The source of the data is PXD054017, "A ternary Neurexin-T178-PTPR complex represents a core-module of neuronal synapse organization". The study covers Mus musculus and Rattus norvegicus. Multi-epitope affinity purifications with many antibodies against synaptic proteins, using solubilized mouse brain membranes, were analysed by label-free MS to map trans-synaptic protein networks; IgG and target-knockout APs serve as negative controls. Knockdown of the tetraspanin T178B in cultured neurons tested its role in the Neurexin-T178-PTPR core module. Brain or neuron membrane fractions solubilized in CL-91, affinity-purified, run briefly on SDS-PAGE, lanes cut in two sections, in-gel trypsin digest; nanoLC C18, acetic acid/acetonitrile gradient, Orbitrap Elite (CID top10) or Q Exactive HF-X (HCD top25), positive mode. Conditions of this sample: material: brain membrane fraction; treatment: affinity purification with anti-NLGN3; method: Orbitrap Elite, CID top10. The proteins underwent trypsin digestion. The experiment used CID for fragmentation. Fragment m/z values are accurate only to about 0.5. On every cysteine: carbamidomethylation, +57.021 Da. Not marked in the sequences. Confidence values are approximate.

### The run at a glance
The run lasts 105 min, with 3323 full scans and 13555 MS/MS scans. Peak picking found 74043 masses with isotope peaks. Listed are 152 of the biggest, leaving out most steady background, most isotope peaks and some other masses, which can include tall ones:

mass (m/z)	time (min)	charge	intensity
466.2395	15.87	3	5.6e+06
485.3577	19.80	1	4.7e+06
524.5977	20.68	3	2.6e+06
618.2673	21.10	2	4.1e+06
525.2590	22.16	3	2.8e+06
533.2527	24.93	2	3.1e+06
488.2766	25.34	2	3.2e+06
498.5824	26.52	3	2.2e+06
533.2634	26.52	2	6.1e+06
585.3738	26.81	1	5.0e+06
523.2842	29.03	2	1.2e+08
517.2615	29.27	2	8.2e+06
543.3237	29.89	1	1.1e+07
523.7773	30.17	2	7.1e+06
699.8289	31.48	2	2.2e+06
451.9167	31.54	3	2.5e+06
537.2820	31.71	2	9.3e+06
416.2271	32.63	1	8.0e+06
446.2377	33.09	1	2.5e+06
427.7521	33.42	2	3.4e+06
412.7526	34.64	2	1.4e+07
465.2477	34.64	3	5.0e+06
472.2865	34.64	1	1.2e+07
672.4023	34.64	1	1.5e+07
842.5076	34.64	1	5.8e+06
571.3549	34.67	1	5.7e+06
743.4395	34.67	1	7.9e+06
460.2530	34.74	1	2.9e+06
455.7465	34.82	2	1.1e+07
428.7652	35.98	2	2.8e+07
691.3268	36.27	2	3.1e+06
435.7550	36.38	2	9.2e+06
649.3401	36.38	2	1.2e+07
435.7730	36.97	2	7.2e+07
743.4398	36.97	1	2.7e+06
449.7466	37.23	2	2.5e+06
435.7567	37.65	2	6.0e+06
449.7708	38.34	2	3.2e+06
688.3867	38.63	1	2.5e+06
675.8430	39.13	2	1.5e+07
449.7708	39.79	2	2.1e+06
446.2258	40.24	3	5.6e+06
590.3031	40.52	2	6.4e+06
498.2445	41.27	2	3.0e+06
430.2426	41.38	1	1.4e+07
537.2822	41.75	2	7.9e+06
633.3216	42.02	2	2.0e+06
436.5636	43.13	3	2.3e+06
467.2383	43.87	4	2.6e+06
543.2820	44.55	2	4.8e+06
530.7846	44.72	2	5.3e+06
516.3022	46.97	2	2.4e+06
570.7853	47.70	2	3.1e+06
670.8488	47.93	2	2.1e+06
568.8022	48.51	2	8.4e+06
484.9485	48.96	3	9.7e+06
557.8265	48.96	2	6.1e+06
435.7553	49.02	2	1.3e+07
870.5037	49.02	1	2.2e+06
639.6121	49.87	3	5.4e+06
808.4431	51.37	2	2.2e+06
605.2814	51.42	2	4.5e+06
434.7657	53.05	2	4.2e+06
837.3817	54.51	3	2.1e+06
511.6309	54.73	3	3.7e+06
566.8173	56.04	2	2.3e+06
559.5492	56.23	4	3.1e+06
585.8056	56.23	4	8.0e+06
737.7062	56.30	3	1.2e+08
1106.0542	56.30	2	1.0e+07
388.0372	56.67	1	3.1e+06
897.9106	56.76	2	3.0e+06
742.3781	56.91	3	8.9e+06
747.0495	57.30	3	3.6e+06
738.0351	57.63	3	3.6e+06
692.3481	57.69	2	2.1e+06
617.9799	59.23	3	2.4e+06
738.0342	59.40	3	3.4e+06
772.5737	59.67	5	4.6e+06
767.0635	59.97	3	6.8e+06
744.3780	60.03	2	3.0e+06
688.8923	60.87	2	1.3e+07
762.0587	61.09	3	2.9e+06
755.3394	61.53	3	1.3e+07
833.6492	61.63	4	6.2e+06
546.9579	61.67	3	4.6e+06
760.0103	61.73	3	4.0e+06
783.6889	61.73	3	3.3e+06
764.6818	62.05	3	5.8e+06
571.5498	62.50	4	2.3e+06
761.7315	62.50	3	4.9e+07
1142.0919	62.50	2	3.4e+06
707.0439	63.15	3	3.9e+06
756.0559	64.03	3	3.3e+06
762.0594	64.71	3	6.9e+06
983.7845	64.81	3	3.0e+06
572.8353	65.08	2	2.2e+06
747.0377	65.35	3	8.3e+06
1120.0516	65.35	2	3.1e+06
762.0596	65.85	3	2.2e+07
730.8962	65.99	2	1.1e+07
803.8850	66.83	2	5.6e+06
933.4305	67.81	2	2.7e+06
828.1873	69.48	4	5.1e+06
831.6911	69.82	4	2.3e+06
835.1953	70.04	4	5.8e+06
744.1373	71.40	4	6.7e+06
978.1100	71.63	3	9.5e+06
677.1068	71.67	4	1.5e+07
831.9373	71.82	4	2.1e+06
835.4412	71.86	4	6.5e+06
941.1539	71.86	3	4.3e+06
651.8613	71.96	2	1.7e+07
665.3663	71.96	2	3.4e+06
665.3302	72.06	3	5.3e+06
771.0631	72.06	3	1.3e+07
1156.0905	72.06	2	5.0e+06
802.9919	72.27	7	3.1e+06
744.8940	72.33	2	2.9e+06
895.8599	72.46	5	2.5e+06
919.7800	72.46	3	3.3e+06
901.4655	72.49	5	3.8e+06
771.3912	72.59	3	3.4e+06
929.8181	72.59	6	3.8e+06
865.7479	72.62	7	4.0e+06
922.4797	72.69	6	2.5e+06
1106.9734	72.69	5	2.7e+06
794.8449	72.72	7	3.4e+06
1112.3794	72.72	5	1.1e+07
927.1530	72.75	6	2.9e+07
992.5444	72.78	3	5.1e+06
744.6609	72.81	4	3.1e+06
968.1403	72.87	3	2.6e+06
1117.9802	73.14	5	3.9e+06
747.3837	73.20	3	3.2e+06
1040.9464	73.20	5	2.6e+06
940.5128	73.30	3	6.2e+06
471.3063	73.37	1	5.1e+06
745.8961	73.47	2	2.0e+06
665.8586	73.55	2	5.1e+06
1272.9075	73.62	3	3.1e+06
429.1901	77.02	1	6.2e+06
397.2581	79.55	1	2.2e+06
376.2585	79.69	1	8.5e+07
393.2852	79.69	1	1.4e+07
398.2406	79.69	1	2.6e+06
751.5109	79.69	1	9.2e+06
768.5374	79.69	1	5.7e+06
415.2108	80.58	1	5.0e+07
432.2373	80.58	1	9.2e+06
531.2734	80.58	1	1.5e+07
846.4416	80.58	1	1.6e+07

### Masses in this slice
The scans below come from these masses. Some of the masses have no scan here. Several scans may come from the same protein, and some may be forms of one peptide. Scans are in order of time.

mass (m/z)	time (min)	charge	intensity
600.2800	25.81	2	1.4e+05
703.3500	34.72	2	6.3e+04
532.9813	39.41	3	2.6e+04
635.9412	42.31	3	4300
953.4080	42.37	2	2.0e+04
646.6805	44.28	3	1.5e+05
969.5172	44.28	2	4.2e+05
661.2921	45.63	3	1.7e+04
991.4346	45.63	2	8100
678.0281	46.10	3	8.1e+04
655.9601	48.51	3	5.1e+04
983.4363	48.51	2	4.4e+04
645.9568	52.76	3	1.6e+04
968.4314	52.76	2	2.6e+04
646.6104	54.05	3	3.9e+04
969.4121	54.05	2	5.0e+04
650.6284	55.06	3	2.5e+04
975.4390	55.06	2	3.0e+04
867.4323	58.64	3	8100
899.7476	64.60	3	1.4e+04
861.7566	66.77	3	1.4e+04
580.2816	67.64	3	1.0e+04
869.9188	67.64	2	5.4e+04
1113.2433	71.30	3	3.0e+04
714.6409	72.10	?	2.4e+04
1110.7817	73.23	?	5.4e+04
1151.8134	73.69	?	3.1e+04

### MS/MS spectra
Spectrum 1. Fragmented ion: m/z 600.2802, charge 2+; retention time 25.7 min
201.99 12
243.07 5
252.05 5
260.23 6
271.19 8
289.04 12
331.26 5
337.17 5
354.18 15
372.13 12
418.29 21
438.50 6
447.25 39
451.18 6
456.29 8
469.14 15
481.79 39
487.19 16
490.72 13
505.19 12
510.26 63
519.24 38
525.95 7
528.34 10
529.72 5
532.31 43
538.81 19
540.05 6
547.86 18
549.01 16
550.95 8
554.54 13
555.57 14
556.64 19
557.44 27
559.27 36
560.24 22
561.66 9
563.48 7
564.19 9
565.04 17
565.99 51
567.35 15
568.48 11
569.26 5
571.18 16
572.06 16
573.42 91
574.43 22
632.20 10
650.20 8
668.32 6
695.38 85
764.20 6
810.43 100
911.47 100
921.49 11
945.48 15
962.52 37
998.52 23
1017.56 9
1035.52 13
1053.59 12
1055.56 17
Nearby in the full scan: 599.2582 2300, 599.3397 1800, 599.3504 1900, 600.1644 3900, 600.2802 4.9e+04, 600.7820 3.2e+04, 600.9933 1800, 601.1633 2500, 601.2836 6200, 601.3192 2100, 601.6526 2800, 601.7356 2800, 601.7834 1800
Peptide matches:
* SGGSTDYNSALK (99%)
Peak identities: b3 (201.99); y2 (260.23); b4-H2O (271.19); b4 (289.04); y3 (331.26); b5-H2O (372.13); y4 (418.29); y8++ (456.29); b6-H2O (487.19); b6 (505.19); y10++ (528.34); y5 (532.31); b7-H2O (650.20); b7 (668.32); y6 (695.38); b8-H2O (764.20); y7 (810.43); y8 (911.47); y9 (998.52); b11-H2O (1035.52); b11 (1053.59); y10 (1055.56)

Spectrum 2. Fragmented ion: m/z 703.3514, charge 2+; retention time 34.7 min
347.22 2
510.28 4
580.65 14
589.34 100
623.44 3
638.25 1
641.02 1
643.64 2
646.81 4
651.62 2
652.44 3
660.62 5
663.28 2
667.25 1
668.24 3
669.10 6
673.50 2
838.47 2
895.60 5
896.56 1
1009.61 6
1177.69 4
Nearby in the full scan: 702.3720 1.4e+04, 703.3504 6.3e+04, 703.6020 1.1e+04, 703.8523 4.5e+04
Peptide matches:
* IDPANGNTIYAEK (99%)
Peak identities: y3 (347.22); y4 (510.28); y11-H2O++ (580.65); y11++ (589.34); y5 (623.44); y12++ (646.81); y8 (895.60); b9 (896.56); y9 (1009.61); y11 (1177.69)

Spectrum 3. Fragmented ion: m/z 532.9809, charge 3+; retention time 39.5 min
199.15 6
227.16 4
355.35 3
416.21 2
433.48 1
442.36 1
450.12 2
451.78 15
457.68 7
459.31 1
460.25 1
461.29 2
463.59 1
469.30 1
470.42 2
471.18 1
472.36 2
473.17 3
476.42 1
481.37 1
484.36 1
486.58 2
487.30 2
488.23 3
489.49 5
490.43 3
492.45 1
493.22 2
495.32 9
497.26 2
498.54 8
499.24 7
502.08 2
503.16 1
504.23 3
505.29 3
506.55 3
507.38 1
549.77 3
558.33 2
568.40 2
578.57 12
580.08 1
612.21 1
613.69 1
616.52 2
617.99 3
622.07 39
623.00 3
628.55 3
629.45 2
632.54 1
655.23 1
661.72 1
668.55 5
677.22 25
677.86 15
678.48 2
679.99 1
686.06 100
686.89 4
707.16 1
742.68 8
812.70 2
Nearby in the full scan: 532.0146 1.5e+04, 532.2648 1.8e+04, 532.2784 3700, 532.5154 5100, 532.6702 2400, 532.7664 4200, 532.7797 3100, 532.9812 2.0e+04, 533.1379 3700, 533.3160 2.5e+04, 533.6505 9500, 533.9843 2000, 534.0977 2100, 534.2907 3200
Peptide matches:
* LLQSGAELVKPGASVK (99%)
Peak identities: a2 (199.15); b2 (227.16); b3 (355.35); y14-H2O+++ (451.78); y5 (461.29); y15+++ (495.32); b5 (499.24); y11++ (549.77); y6 (558.33); y12++ (578.57); y13++ (622.07); y14-H2O++ or y14-NH3++ (677.22); y14++ (686.06); y15++ (742.68)

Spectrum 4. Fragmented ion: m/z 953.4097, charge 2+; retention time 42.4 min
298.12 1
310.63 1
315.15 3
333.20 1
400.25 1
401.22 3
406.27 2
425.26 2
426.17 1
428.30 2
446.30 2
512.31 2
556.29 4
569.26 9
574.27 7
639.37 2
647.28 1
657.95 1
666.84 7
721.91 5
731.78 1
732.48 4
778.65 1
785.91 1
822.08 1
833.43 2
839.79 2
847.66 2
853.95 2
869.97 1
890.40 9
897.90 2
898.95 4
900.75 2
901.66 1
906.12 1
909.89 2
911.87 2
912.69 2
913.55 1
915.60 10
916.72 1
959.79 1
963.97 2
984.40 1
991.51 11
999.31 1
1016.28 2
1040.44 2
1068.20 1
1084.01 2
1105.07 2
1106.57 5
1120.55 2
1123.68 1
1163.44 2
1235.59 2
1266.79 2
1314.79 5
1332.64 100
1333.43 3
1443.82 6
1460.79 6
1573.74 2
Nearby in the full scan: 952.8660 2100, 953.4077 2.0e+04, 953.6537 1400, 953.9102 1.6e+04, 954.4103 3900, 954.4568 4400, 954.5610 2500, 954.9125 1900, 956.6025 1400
Peptide matches:
* MNSLQPEDTGTYYCAR (99%)
Peak identities: b3-H2O (315.15); y3 (406.27); b4-H2O (428.30); b5-H2O (556.29); y4 (569.26); b5 (574.27); y11++ (666.84); y12-H2O++ (721.91); y5 (732.48); y6 (833.43); y7 (890.40); b8 (915.60); b8 isotope (916.72); y8 (991.51); y9 (1106.57); y11 (1332.64); y12 (1460.79); y13 (1573.74)

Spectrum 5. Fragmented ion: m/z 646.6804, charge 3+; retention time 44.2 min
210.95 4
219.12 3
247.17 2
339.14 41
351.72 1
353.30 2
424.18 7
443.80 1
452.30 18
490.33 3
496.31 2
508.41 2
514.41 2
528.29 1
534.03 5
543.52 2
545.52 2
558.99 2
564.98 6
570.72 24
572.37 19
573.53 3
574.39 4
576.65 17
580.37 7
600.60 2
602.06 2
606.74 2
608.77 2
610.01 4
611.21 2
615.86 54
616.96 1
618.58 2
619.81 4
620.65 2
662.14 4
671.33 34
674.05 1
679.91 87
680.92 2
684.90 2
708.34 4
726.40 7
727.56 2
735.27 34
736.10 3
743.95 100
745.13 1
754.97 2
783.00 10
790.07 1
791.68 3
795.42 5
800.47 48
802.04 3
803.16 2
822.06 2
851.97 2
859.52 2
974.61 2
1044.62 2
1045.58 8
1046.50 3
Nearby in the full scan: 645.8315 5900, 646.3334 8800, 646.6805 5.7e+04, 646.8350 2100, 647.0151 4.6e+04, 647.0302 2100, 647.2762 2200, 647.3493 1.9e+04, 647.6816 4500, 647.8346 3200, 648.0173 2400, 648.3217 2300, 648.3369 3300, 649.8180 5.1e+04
Peptide matches:
* (pyro)-QVQLQQSGAELAKPGSSVK (99%)
Peak identities: b3 (339.14); b4 (452.30); y10++ (508.41); y17-H2O+++ (570.72); y12++ (572.37); y6 (574.39); y17+++ (576.65); b5 (580.37); y13++ (615.86); y14++ (679.91); b6 (708.34); y15++ (743.95); b7 (795.42); y16++ (800.47)

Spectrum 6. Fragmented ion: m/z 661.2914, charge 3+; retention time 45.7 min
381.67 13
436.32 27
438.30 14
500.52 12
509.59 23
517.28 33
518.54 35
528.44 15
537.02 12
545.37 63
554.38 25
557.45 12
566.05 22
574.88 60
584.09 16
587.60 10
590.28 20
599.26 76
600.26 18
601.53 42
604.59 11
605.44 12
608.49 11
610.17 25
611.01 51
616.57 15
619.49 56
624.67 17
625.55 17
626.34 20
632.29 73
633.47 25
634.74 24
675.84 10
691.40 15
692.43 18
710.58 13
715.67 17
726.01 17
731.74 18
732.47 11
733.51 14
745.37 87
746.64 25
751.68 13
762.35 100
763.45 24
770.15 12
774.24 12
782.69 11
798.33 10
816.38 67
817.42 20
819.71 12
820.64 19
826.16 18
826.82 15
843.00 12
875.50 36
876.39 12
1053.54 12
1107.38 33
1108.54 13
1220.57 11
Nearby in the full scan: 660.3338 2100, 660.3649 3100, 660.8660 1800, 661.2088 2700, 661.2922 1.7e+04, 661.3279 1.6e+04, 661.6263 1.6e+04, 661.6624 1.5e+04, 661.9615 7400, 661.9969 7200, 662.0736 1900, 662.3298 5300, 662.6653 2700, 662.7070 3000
Peptide matches:
* M(ox)NSLQTEDTAIYYCTR (99%)
Peak identities: y3 (436.32); y6++ (438.30); b9++ (518.54); b10-H2O++ (545.37); b10++ (554.38); b5 (590.28); y4 (599.26); y4 isotope (600.26); b11++ (611.01); b6 (691.40); b12++ (692.43); y5 (762.35); y5 isotope (763.45); b13++ (774.24); y6 (875.50); y6 isotope (876.39); b10 (1107.38); b10 isotope (1108.54); b11 (1220.57)

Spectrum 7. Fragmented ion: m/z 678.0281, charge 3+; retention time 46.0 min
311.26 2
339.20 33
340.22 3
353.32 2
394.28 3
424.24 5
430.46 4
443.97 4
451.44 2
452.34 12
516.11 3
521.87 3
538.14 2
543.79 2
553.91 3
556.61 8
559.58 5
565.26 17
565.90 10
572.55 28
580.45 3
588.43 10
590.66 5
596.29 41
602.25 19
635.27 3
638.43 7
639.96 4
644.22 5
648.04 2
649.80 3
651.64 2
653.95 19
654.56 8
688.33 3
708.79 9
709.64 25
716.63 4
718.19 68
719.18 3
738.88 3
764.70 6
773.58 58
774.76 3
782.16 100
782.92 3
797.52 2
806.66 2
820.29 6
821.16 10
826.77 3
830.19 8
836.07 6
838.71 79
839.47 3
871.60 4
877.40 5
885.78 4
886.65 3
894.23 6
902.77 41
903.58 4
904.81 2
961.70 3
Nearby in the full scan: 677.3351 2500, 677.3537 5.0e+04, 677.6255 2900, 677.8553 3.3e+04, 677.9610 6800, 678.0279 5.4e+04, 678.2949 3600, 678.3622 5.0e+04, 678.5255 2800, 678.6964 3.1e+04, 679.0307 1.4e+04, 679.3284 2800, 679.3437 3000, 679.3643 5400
Peptide matches:
* EVQLQQYGAELGKPGTSVK (99%)
Peak identities: b3-H2O or y10+++ (339.20); b4-H2O (452.34); b10-H2O++ or b10-NH3++ (565.26); y12++ (572.55); y6 (588.43); y17+++ (602.25); y13++ (653.95); y14-H2O++ (708.79); y14++ (718.19); y8 (773.58); y8 isotope (774.76); y15++ (782.16); y16++ (838.71); y17++ (902.77)

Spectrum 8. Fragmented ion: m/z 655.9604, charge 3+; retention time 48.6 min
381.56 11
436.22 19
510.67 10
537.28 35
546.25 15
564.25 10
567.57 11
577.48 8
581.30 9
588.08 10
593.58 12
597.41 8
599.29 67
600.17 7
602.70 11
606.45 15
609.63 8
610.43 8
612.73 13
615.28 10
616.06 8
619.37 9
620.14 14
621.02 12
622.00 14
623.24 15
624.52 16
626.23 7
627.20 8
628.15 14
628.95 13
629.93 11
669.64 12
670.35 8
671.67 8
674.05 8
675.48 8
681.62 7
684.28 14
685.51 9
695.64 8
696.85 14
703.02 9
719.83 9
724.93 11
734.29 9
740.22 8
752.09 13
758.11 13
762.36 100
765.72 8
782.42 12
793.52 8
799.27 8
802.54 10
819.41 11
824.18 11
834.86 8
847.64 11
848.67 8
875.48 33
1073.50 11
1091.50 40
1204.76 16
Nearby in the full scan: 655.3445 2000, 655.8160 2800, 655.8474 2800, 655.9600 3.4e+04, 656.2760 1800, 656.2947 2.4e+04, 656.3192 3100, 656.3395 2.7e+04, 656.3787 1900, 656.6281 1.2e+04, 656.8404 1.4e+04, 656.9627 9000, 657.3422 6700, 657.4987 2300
Relative to scan 6, this peptide measures about 15.99 Da lighter. Recurring here: scan 6's y3, y4, y5 and y6. Moved by the same mass, divided by the ion's charge: scan 6's b9++ to 510.67, b10 to 1091.50, b10++ to 546.25, b12++ to 684.28.
Peptide matches:
* MNSLQTEDTAIYYCTR (90%)
Peak identities: y3 (436.22); b9++ (510.67); b10-H2O++ (537.28); b10++ (546.25); y4-H2O (581.30); y4 (599.29); y4 isotope (600.17); b12++ (684.28); y11++ (696.85); y5 (762.36); y6 (875.48); b10-H2O (1073.50); b10 (1091.50)

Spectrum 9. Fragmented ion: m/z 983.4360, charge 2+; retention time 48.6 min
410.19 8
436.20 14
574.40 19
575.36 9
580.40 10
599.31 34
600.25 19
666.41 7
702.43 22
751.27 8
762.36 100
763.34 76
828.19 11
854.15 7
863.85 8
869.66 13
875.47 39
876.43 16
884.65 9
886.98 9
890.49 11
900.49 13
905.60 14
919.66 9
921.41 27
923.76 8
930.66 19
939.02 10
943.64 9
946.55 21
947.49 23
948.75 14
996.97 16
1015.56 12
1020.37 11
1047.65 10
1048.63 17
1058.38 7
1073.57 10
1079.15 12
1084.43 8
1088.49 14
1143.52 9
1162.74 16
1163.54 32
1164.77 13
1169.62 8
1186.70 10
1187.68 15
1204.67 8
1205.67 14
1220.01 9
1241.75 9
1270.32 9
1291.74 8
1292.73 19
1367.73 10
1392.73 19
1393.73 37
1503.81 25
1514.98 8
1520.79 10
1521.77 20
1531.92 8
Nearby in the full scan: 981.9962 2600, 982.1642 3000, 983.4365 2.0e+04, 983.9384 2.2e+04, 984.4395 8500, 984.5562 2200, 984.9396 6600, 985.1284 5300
The same neutral mass as scan 8, in a different charge state and at about the same time. Recurring here: that scan's y3, y4, y5 and y6.
Peptide matches:
* MNSLQTEDTAIYYCTR (99%)
Peak identities: y3 (436.20); b5 (574.40); b5 isotope (575.36); y4 (599.31); y5 (762.36); y6 (875.47); y6 isotope (876.43); y7 (946.55); b9 (1020.37); y8 (1047.65); b10-H2O (1073.57); b11-H2O (1186.70); b11-NH3 (1187.68); b11 (1204.67); y10 (1291.74); b12 (1367.73); y11 (1392.73); y12 (1520.79)

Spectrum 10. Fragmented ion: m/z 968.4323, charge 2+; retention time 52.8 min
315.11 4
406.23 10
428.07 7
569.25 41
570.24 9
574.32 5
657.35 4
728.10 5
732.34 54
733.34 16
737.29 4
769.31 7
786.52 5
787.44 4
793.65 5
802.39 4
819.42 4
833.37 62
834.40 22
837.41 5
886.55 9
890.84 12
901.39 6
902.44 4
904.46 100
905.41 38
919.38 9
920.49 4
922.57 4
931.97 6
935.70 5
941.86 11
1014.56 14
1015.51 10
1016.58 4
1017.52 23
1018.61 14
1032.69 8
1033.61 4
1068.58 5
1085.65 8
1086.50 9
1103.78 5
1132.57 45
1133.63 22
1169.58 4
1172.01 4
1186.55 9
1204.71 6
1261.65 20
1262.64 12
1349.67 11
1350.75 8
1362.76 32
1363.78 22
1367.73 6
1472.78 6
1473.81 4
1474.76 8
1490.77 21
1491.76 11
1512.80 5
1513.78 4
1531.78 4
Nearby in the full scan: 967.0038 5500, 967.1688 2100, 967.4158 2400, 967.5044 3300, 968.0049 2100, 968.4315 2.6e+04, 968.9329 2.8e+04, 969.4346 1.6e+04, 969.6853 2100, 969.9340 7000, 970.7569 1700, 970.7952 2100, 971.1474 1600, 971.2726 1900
Peptide matches:
* MNSLQTEDIATYYCAR (99%)
Peak identities: b3-H2O (315.11); y3 (406.23); y4 (569.25); y4 isotope (570.24); b5 (574.32); b6-H2O (657.35); y5 (732.34); y5 isotope (733.34); b7-H2O (786.52); y13++ (802.39); y6 (833.37); y6 isotope (834.40); b8-H2O (901.39); y7 (904.46); y7 isotope (905.41); b8 (919.38); b8 isotope (920.49); b9-H2O (1014.56); y8 (1017.52); y8 isotope (1018.61); b10-H2O (1085.65); b10-NH3 (1086.50); y9 (1132.57); y9 isotope (1133.63); b11-H2O (1186.55); b11 (1204.71); y10 (1261.65); y10 isotope (1262.64); b12-H2O (1349.67); y11 (1362.76); y11 isotope (1363.78); b12 (1367.73); y12-H2O (1472.78); y12-H2O isotope (1473.81); y12 (1490.77); y12 isotope (1491.76); b13-H2O (1512.80)

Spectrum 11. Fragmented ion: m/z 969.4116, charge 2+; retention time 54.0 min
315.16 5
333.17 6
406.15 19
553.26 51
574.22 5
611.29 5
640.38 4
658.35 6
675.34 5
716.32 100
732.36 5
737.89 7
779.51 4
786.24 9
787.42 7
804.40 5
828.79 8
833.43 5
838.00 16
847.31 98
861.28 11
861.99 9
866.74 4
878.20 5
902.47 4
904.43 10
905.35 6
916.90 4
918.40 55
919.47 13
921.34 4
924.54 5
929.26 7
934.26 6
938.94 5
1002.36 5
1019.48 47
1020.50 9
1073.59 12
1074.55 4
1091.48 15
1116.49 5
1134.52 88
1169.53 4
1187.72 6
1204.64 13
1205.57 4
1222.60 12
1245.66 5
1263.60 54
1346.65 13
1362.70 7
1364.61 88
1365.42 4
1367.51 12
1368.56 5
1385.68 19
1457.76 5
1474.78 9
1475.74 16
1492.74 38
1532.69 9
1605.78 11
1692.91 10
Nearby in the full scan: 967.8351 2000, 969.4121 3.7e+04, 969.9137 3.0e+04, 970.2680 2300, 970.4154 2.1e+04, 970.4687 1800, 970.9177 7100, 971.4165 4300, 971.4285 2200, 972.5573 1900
Peptide matches:
* MNSLQTEDTAMYFCAR (99%)
Peak identities: b3-H2O (315.16); b3 (333.17); y3 (406.15); y4 (553.26); b5 (574.22); b6-NH3 (658.35); b6 (675.34); y5 (716.32); y12-H2O++ (737.89); b7 (804.40); y14-H2O++ (838.00); y6 (847.31); b8-NH3 (902.47); y7 (918.40); b8 (919.47); y8 (1019.48); b9 (1020.50); b10-H2O (1073.59); b10 (1091.48); y9-H2O (1116.49); y9 (1134.52); b11-H2O (1204.64); b11 (1222.60); y10-H2O (1245.66); y10 (1263.60); y11-H2O (1346.65); y11 (1364.61); y11 isotope (1365.42); b12-H2O (1367.51); b12 (1385.68); y12-NH3 (1475.74); y12 (1492.74); b13 (1532.69); y13 (1605.78); y14 (1692.91)

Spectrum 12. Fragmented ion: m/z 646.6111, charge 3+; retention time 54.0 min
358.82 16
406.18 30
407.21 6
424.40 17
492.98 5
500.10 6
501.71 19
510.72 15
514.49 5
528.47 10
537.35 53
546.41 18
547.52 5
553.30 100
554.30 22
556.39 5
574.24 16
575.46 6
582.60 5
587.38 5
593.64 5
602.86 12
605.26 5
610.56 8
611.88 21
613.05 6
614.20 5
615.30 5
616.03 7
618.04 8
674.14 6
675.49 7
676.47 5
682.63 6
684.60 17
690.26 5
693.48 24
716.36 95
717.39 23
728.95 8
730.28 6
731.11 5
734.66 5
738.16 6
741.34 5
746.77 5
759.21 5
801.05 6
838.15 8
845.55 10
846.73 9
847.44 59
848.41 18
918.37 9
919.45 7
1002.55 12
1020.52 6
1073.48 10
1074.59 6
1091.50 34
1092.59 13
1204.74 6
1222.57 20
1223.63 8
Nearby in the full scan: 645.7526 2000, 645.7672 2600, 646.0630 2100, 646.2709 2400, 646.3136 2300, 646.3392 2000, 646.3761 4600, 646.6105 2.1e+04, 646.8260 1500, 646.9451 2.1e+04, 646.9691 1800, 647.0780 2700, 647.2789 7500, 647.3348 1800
Same neutral mass as scan 11, at another charge and at about the same time. The peaks in common include that scan's b9, b10, b11, y3, y4, y5, y6 and y7.
Peptide matches:
* MNSLQTEDTAMYFCAR (99%)
Peak identities: y5++ (358.82); y3 (406.18); y3 isotope (407.21); y6++ (424.40); b9++ or y8++ (510.72); b10-H2O++ (537.35); b10++ (546.41); y4 (553.30); y4 isotope (554.30); b5-H2O (556.39); b5 (574.24); b11-H2O++ (602.86); b11++ (611.88); b6 (675.49); b12-H2O++ (684.60); b12++ (693.48); y5 (716.36); y5 isotope (717.39); y12++ (746.77); y14-H2O++ or b14-H2O++ (838.15); y6 (847.44); y6 isotope (848.41); y7 (918.37); b9-H2O or y8-NH3 (1002.55); b9 (1020.52); b10-H2O (1073.48); b10-H2O isotope (1074.59); b10 (1091.50); b10 isotope (1092.59); b11 (1222.57); b11 isotope (1223.63)

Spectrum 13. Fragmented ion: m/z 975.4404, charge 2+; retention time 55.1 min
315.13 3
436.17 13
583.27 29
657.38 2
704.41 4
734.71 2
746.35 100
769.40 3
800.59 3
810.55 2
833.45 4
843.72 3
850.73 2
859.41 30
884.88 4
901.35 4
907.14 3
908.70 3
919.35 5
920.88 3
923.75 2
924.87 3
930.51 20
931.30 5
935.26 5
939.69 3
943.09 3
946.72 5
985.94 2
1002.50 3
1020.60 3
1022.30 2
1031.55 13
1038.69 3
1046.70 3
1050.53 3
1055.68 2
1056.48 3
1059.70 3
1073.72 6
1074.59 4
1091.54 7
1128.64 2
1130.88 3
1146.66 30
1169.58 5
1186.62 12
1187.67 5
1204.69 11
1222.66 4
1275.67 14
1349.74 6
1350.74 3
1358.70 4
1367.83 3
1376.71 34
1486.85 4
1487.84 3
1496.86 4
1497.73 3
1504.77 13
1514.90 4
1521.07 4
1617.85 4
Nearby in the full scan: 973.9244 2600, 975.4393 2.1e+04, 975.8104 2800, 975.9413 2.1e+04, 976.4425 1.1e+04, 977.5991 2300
Peptide matches:
* MNSLQTEDTAIYFCTR (99%)
Peak identities: b3-H2O (315.13); y3 (436.17); y4 (583.27); b6-H2O (657.38); y5 (746.35); y6 (859.41); b8-H2O (901.35); b8 (919.35); y7 (930.51); b9-H2O (1002.50); b9 (1020.60); y8 (1031.55); b10 (1091.54); y9-H2O (1128.64); y9 (1146.66); b11-H2O (1186.62); b11 (1204.69); y10 (1275.67); b12-H2O (1349.74); y11-H2O (1358.70); y11 (1376.71); b13-H2O (1496.86); y12 (1504.77); b13 (1514.90); y13 (1617.85)

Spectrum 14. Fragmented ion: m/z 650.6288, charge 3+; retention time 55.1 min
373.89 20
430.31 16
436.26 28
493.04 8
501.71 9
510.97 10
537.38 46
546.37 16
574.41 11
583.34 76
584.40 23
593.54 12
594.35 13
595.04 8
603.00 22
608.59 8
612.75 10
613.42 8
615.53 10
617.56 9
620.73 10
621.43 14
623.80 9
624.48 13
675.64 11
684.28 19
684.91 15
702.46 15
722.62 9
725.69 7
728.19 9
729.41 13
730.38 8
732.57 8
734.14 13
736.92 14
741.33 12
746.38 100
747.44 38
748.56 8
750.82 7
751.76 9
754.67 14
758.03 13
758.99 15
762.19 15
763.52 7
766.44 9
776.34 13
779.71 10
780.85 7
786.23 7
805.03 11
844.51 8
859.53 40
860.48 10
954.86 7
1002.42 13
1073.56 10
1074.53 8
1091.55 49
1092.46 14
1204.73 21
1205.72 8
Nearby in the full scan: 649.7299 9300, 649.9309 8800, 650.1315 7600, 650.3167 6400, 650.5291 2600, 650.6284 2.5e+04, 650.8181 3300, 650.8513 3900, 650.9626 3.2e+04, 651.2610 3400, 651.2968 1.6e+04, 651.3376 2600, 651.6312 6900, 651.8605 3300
The same neutral mass as scan 13, at another charge and at about the same time. Recurring here: that scan's b10, b11, y3, y4, y5 and y6.
Peptide matches:
* MNSLQTEDTAIYFCTR (90%)
Peak identities: y5++ (373.89); y6++ (430.31); y3 (436.26); b9++ (510.97); b10-H2O++ (537.38); b10++ or a5 (546.37); y4 (583.34); y4 isotope (584.40); b11++ (603.00); b12++ (684.28); y5-NH3 (729.41); y5 (746.38); y5 isotope (747.44); b13++ (758.03); y6 (859.53); y6 isotope (860.48); b10-H2O (1073.56); b10 (1091.55); b10 isotope (1092.46); b11 (1204.73); b11 isotope (1205.72)

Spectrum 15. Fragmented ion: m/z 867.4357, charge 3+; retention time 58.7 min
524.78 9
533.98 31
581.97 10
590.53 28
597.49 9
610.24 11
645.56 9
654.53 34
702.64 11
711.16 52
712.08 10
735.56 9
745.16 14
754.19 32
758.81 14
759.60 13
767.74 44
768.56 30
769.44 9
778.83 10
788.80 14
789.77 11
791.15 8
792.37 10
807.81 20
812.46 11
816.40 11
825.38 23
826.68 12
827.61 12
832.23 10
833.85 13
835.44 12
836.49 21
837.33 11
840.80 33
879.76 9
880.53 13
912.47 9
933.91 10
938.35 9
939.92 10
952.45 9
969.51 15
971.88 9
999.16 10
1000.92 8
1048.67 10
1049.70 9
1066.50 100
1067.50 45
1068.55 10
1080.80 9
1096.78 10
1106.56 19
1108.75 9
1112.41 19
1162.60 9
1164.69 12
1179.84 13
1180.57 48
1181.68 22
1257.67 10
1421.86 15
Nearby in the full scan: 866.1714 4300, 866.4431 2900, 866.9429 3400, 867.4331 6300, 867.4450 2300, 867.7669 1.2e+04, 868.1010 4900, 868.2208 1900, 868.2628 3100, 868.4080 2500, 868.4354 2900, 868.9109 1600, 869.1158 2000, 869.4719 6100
Peptide matches:
* QRPGQALEWIGAINPGSGGTGYNEK (99%)
Peak identities: b9++ or y11++ (533.98); y5 (610.24); b12-H2O++ (645.56); b12++ (654.53); b13++ or y6 (711.16); y16++ or b14++ (767.74); b15++ (816.40); y8 (825.38); b8 (880.53); y9 (912.47); y10-NH3 (952.45); y10 (969.51); b9-H2O or y11-H2O (1048.67); y11 or b9 (1066.50); b10 (1179.84); y12 (1180.57); y12 isotope (1181.68); y15 (1421.86)

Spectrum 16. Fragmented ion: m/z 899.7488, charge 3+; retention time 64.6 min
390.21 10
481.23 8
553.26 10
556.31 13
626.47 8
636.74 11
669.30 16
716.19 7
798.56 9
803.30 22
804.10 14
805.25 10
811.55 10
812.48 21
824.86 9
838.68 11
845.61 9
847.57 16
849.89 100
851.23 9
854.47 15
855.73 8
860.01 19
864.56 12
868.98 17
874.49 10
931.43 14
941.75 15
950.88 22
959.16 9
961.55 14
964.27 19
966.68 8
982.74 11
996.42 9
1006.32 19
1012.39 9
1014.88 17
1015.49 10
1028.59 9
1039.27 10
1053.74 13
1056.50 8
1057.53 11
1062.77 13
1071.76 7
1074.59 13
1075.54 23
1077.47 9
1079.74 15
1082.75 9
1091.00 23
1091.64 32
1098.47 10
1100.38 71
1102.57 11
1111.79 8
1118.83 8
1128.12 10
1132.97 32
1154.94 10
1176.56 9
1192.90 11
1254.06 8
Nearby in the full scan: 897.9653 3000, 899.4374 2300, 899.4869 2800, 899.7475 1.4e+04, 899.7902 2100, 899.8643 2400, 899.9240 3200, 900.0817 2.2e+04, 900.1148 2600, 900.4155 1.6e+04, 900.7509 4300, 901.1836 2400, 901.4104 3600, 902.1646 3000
Peptide matches:
* (pyro)-QTTGQGLEYIGYINTGSGGTYYNEK (99%)
Peak identities: y3 (390.21); b5-H2O or b9++ (481.23); y4 (553.26); b6 (556.31); b7 (669.30); b8 (798.56); y16++ (868.98); y7 (874.49); y8 (931.43); b9 (961.55); b10-H2O (1056.50); y10-H2O or b10-NH3 (1057.53); y19++ (1071.76); b10 (1074.59); y10 (1075.54); y20++ (1100.38); y11 (1176.56); y22++ (1192.90)

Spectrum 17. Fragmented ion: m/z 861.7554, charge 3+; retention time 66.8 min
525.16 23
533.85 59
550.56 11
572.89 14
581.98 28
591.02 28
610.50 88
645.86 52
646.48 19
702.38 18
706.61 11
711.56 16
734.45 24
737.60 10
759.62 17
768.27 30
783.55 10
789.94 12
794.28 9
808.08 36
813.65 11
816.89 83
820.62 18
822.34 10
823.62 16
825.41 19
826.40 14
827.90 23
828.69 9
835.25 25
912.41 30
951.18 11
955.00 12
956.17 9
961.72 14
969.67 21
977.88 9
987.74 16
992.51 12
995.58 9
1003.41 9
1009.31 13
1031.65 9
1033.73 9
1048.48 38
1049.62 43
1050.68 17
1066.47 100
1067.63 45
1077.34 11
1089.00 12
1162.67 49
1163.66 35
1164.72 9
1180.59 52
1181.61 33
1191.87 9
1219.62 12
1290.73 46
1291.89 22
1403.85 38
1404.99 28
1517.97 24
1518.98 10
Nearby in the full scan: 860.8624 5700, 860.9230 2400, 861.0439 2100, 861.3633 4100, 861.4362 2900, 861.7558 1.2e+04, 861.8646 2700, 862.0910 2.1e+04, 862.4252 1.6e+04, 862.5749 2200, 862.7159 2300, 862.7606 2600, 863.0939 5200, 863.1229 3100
Against scan 15, the neutral mass is about 17.04 Da lighter. Recurring here: scan 15's y8, y9 and y12. Shifted by that mass, divided by the ion's charge: that scan's b10 to 1162.67, b12++ to 645.86, b15++ to 808.08.
Peptide matches:
* (pyro)-QRPGQALEWIGAINPGSGGTGYNEK (99%)
Peak identities: y11++ (533.85); b10++ or y12-H2O++ (581.98); y12++ (591.02); b11++ or y5 (610.50); b12++ (645.86); b13++ or y15-H2O++ (702.38); y15++ (711.56); b7 (734.45); b14++ (759.62); y7 or y16++ (768.27); b15++ (808.08); y8 (825.41); y9 (912.41); b20++ (987.74); b9-H2O (1031.65); y11-H2O (1048.48); b9 (1049.62); b9 isotope (1050.68); y11 (1066.47); y11 isotope (1067.63); b10 (1162.67); b10 isotope (1163.66); y12 (1180.59); y12 isotope (1181.61); b12 (1290.73); b12 isotope (1291.89); b13 (1403.85); b13 isotope (1404.99); b14 (1517.97); b14 isotope (1518.98)

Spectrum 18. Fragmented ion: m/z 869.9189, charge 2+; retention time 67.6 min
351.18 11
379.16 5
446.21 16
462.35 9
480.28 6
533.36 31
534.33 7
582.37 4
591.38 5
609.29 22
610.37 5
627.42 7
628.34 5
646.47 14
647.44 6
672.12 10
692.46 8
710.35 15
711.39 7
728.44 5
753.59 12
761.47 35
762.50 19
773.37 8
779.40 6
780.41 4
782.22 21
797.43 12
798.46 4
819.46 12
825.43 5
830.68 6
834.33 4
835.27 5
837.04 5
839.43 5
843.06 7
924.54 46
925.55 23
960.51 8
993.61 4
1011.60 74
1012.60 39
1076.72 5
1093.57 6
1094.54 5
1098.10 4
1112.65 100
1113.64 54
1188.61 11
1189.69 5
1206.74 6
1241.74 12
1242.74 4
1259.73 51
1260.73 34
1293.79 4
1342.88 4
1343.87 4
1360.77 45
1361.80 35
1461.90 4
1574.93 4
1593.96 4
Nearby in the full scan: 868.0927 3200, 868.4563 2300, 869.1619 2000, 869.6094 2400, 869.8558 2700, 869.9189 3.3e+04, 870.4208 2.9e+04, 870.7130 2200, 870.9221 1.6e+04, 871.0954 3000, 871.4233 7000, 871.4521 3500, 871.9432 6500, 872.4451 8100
Peptide matches:
* ASGYTFTSYDISWIK (99%)
Peak identities: a4 (351.18); b4 (379.16); y3 (446.21); b5-H2O (462.35); b5 (480.28); y4 (533.36); y4 isotope (534.33); b6-H2O (609.29); b6 (627.42); y5 (646.47); y5 isotope (647.44); y11-H2O++ (672.12); b7-H2O (710.35); b7 (728.44); y12-H2O++ (753.59); y6 (761.47); y6 isotope (762.50); y13-H2O++ (782.22); b8-H2O (797.43); b8-H2O isotope (798.46); y14-H2O++ (825.43); y7 (924.54); y7 isotope (925.55); b9-H2O (960.51); y8-H2O (993.61); y8 (1011.60); y8 isotope (1012.60); b10 (1093.57); y9 (1112.65); y9 isotope (1113.64); b11-H2O (1188.61); b11-H2O isotope (1189.69); b11 (1206.74); y10-H2O (1241.74); y10 (1259.73); y10 isotope (1260.73); y11-H2O (1342.88); y11-H2O isotope (1343.87); y11 (1360.77); y11 isotope (1361.80); b14-H2O (1574.93)

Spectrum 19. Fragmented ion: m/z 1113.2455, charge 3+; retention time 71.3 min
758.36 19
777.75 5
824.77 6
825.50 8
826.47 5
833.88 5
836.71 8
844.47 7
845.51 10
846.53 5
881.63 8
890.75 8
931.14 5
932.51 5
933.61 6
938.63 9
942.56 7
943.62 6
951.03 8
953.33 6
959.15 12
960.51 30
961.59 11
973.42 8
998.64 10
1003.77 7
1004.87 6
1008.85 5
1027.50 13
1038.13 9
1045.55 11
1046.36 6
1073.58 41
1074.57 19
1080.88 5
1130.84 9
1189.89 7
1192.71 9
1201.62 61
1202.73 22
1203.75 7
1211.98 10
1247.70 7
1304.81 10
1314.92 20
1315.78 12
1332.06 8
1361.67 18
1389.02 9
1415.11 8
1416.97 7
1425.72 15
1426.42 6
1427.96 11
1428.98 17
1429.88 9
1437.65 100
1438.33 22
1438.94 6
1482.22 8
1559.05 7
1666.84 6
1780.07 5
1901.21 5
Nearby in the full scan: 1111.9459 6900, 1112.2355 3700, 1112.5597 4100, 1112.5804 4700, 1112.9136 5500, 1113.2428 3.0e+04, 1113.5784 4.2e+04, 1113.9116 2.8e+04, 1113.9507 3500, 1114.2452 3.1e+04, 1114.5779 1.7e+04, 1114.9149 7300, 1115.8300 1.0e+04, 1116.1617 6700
Peptide matches:
* IITHPNFNGNTLDNDIMLIKLS(fo)SPATLNSR (70%)
* IITHPNFNGNTLDNDIMLIKLSS(fo)PATLNSR (10%)
Positional isomers that this scan does not fully resolve.
Peak identities (best match): y7 (758.36); b15++ (833.88); y15++ (836.71); y8 (845.51); y8 isotope (846.53); b16-H2O++ (881.63); b16++ (890.75); y17++ (951.03); y9 (960.51); y9 isotope (961.59); y18++ (1008.85); y28+++ (1038.13); y10 (1073.58); y10 isotope (1074.57); b21++ (1189.89); y11 (1201.62); y11 isotope (1202.73); b12-H2O (1304.81); y12 (1314.92); y12 isotope (1315.78); y25++ (1389.02); b26++ (1425.72); y13 (1427.96); b13 or y26++ (1437.65); b27++ (1482.22); y14 (1559.05); b15 (1666.84); b16 (1780.07); y17 (1901.21)

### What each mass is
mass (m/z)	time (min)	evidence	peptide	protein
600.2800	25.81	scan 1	SGGSTDYNSALK	Ig-like domain-containing protein (A0ABK0LNM9)
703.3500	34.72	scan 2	IDPANGNTIYAEK	RCG21088 (A6KDI4)
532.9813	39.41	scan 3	LLQSGAELVKPGASVK	a variant or close relative of LOC367586 protein (Q5BK05)
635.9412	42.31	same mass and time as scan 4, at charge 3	MNSLQPEDTGTYYCAR	a variant or close relative of Ig-like domain-containing protein (A0ABK0LNM9)
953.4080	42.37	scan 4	MNSLQPEDTGTYYCAR	a variant or close relative of Ig-like domain-containing protein (A0ABK0LNM9)
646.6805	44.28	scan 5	(pyro)-QVQLQQSGAELAKPGSSVK	LOC367586 protein (Q5BK05)
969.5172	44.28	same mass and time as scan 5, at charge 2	(pyro)-QVQLQQSGAELAKPGSSVK	LOC367586 protein (Q5BK05)
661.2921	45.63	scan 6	M(ox)NSLQTEDTAIYYCTR	a variant or close relative of Ig-like domain-containing protein (A0ABK0LNM9)
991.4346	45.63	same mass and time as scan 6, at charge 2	M(ox)NSLQTEDTAIYYCTR	a variant or close relative of Ig-like domain-containing protein (A0ABK0LNM9)
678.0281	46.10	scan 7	EVQLQQYGAELGKPGTSVK	RCG21088 (A6KDI4)
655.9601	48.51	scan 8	MNSLQTEDTAIYYCTR	a variant or close relative of Ig-like domain-containing protein (A0ABK0LNM9)
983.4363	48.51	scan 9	MNSLQTEDTAIYYCTR	a variant or close relative of Ig-like domain-containing protein (A0ABK0LNM9)
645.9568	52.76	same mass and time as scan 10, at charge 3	MNSLQTEDIATYYCAR	a variant or close relative of Ig-like domain-containing protein (A0ABK0LNM9)
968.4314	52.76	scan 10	MNSLQTEDIATYYCAR	a variant or close relative of Ig-like domain-containing protein (A0ABK0LNM9)
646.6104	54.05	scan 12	MNSLQTEDTAMYFCAR	a variant or close relative of Ig-like domain-containing protein (A0ABK0LNM9)
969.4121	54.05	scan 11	MNSLQTEDTAMYFCAR	a variant or close relative of Ig-like domain-containing protein (A0ABK0LNM9)
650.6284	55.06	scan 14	MNSLQTEDTAIYFCTR	Ig-like domain-containing protein (A0ABK0LNM9)
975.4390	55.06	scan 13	MNSLQTEDTAIYFCTR	Ig-like domain-containing protein (A0ABK0LNM9)
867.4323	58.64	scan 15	QRPGQALEWIGAINPGSGGTGYNEK	a variant or close relative of Ig-like domain-containing protein (A0ABK0LLC9)
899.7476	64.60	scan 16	(pyro)-QTTGQGLEYIGYINTGSGGTYYNEK	Ig-like domain-containing protein (A0ABK0LLC9)
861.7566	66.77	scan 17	(pyro)-QRPGQALEWIGAINPGSGGTGYNEK	a variant or close relative of Ig-like domain-containing protein (A0ABK0LLC9)
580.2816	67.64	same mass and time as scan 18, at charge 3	ASGYTFTSYDISWIK	Ig-like domain-containing protein (A0ABK0LLC9)
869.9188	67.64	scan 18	ASGYTFTSYDISWIK	Ig-like domain-containing protein (A0ABK0LLC9)
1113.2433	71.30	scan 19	IITHPNFNGNTLDNDIMLIKLS(fo)SPATLNSR (site uncertain)	Trypsin (P00761) of Sus scrofa, a contaminant
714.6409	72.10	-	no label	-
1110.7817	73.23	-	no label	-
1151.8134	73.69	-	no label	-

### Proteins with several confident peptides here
- Scans 1, 4, 6, 8, 9, 10, 11, 12, 13 and 14: 6 peptides of Ig-like domain-containing protein (A0ABK0LNM9, Rattus norvegicus) or of its close relatives.
- Scans 2 and 7: 2 peptides of RCG21088 (rCG_21088, A6KDI4, Rattus norvegicus). These scans cover residues 20-38 and 70-82 of its 116 residues.
- Scans 3 and 5: 2 peptides of LOC367586 protein (LOC367586, Q5BK05, Rattus norvegicus) or of its close relatives.
- Scans 15, 16, 17 and 18: 3 peptides of Ig-like domain-containing protein (A0ABK0LLC9, Rattus norvegicus) or of its close relatives.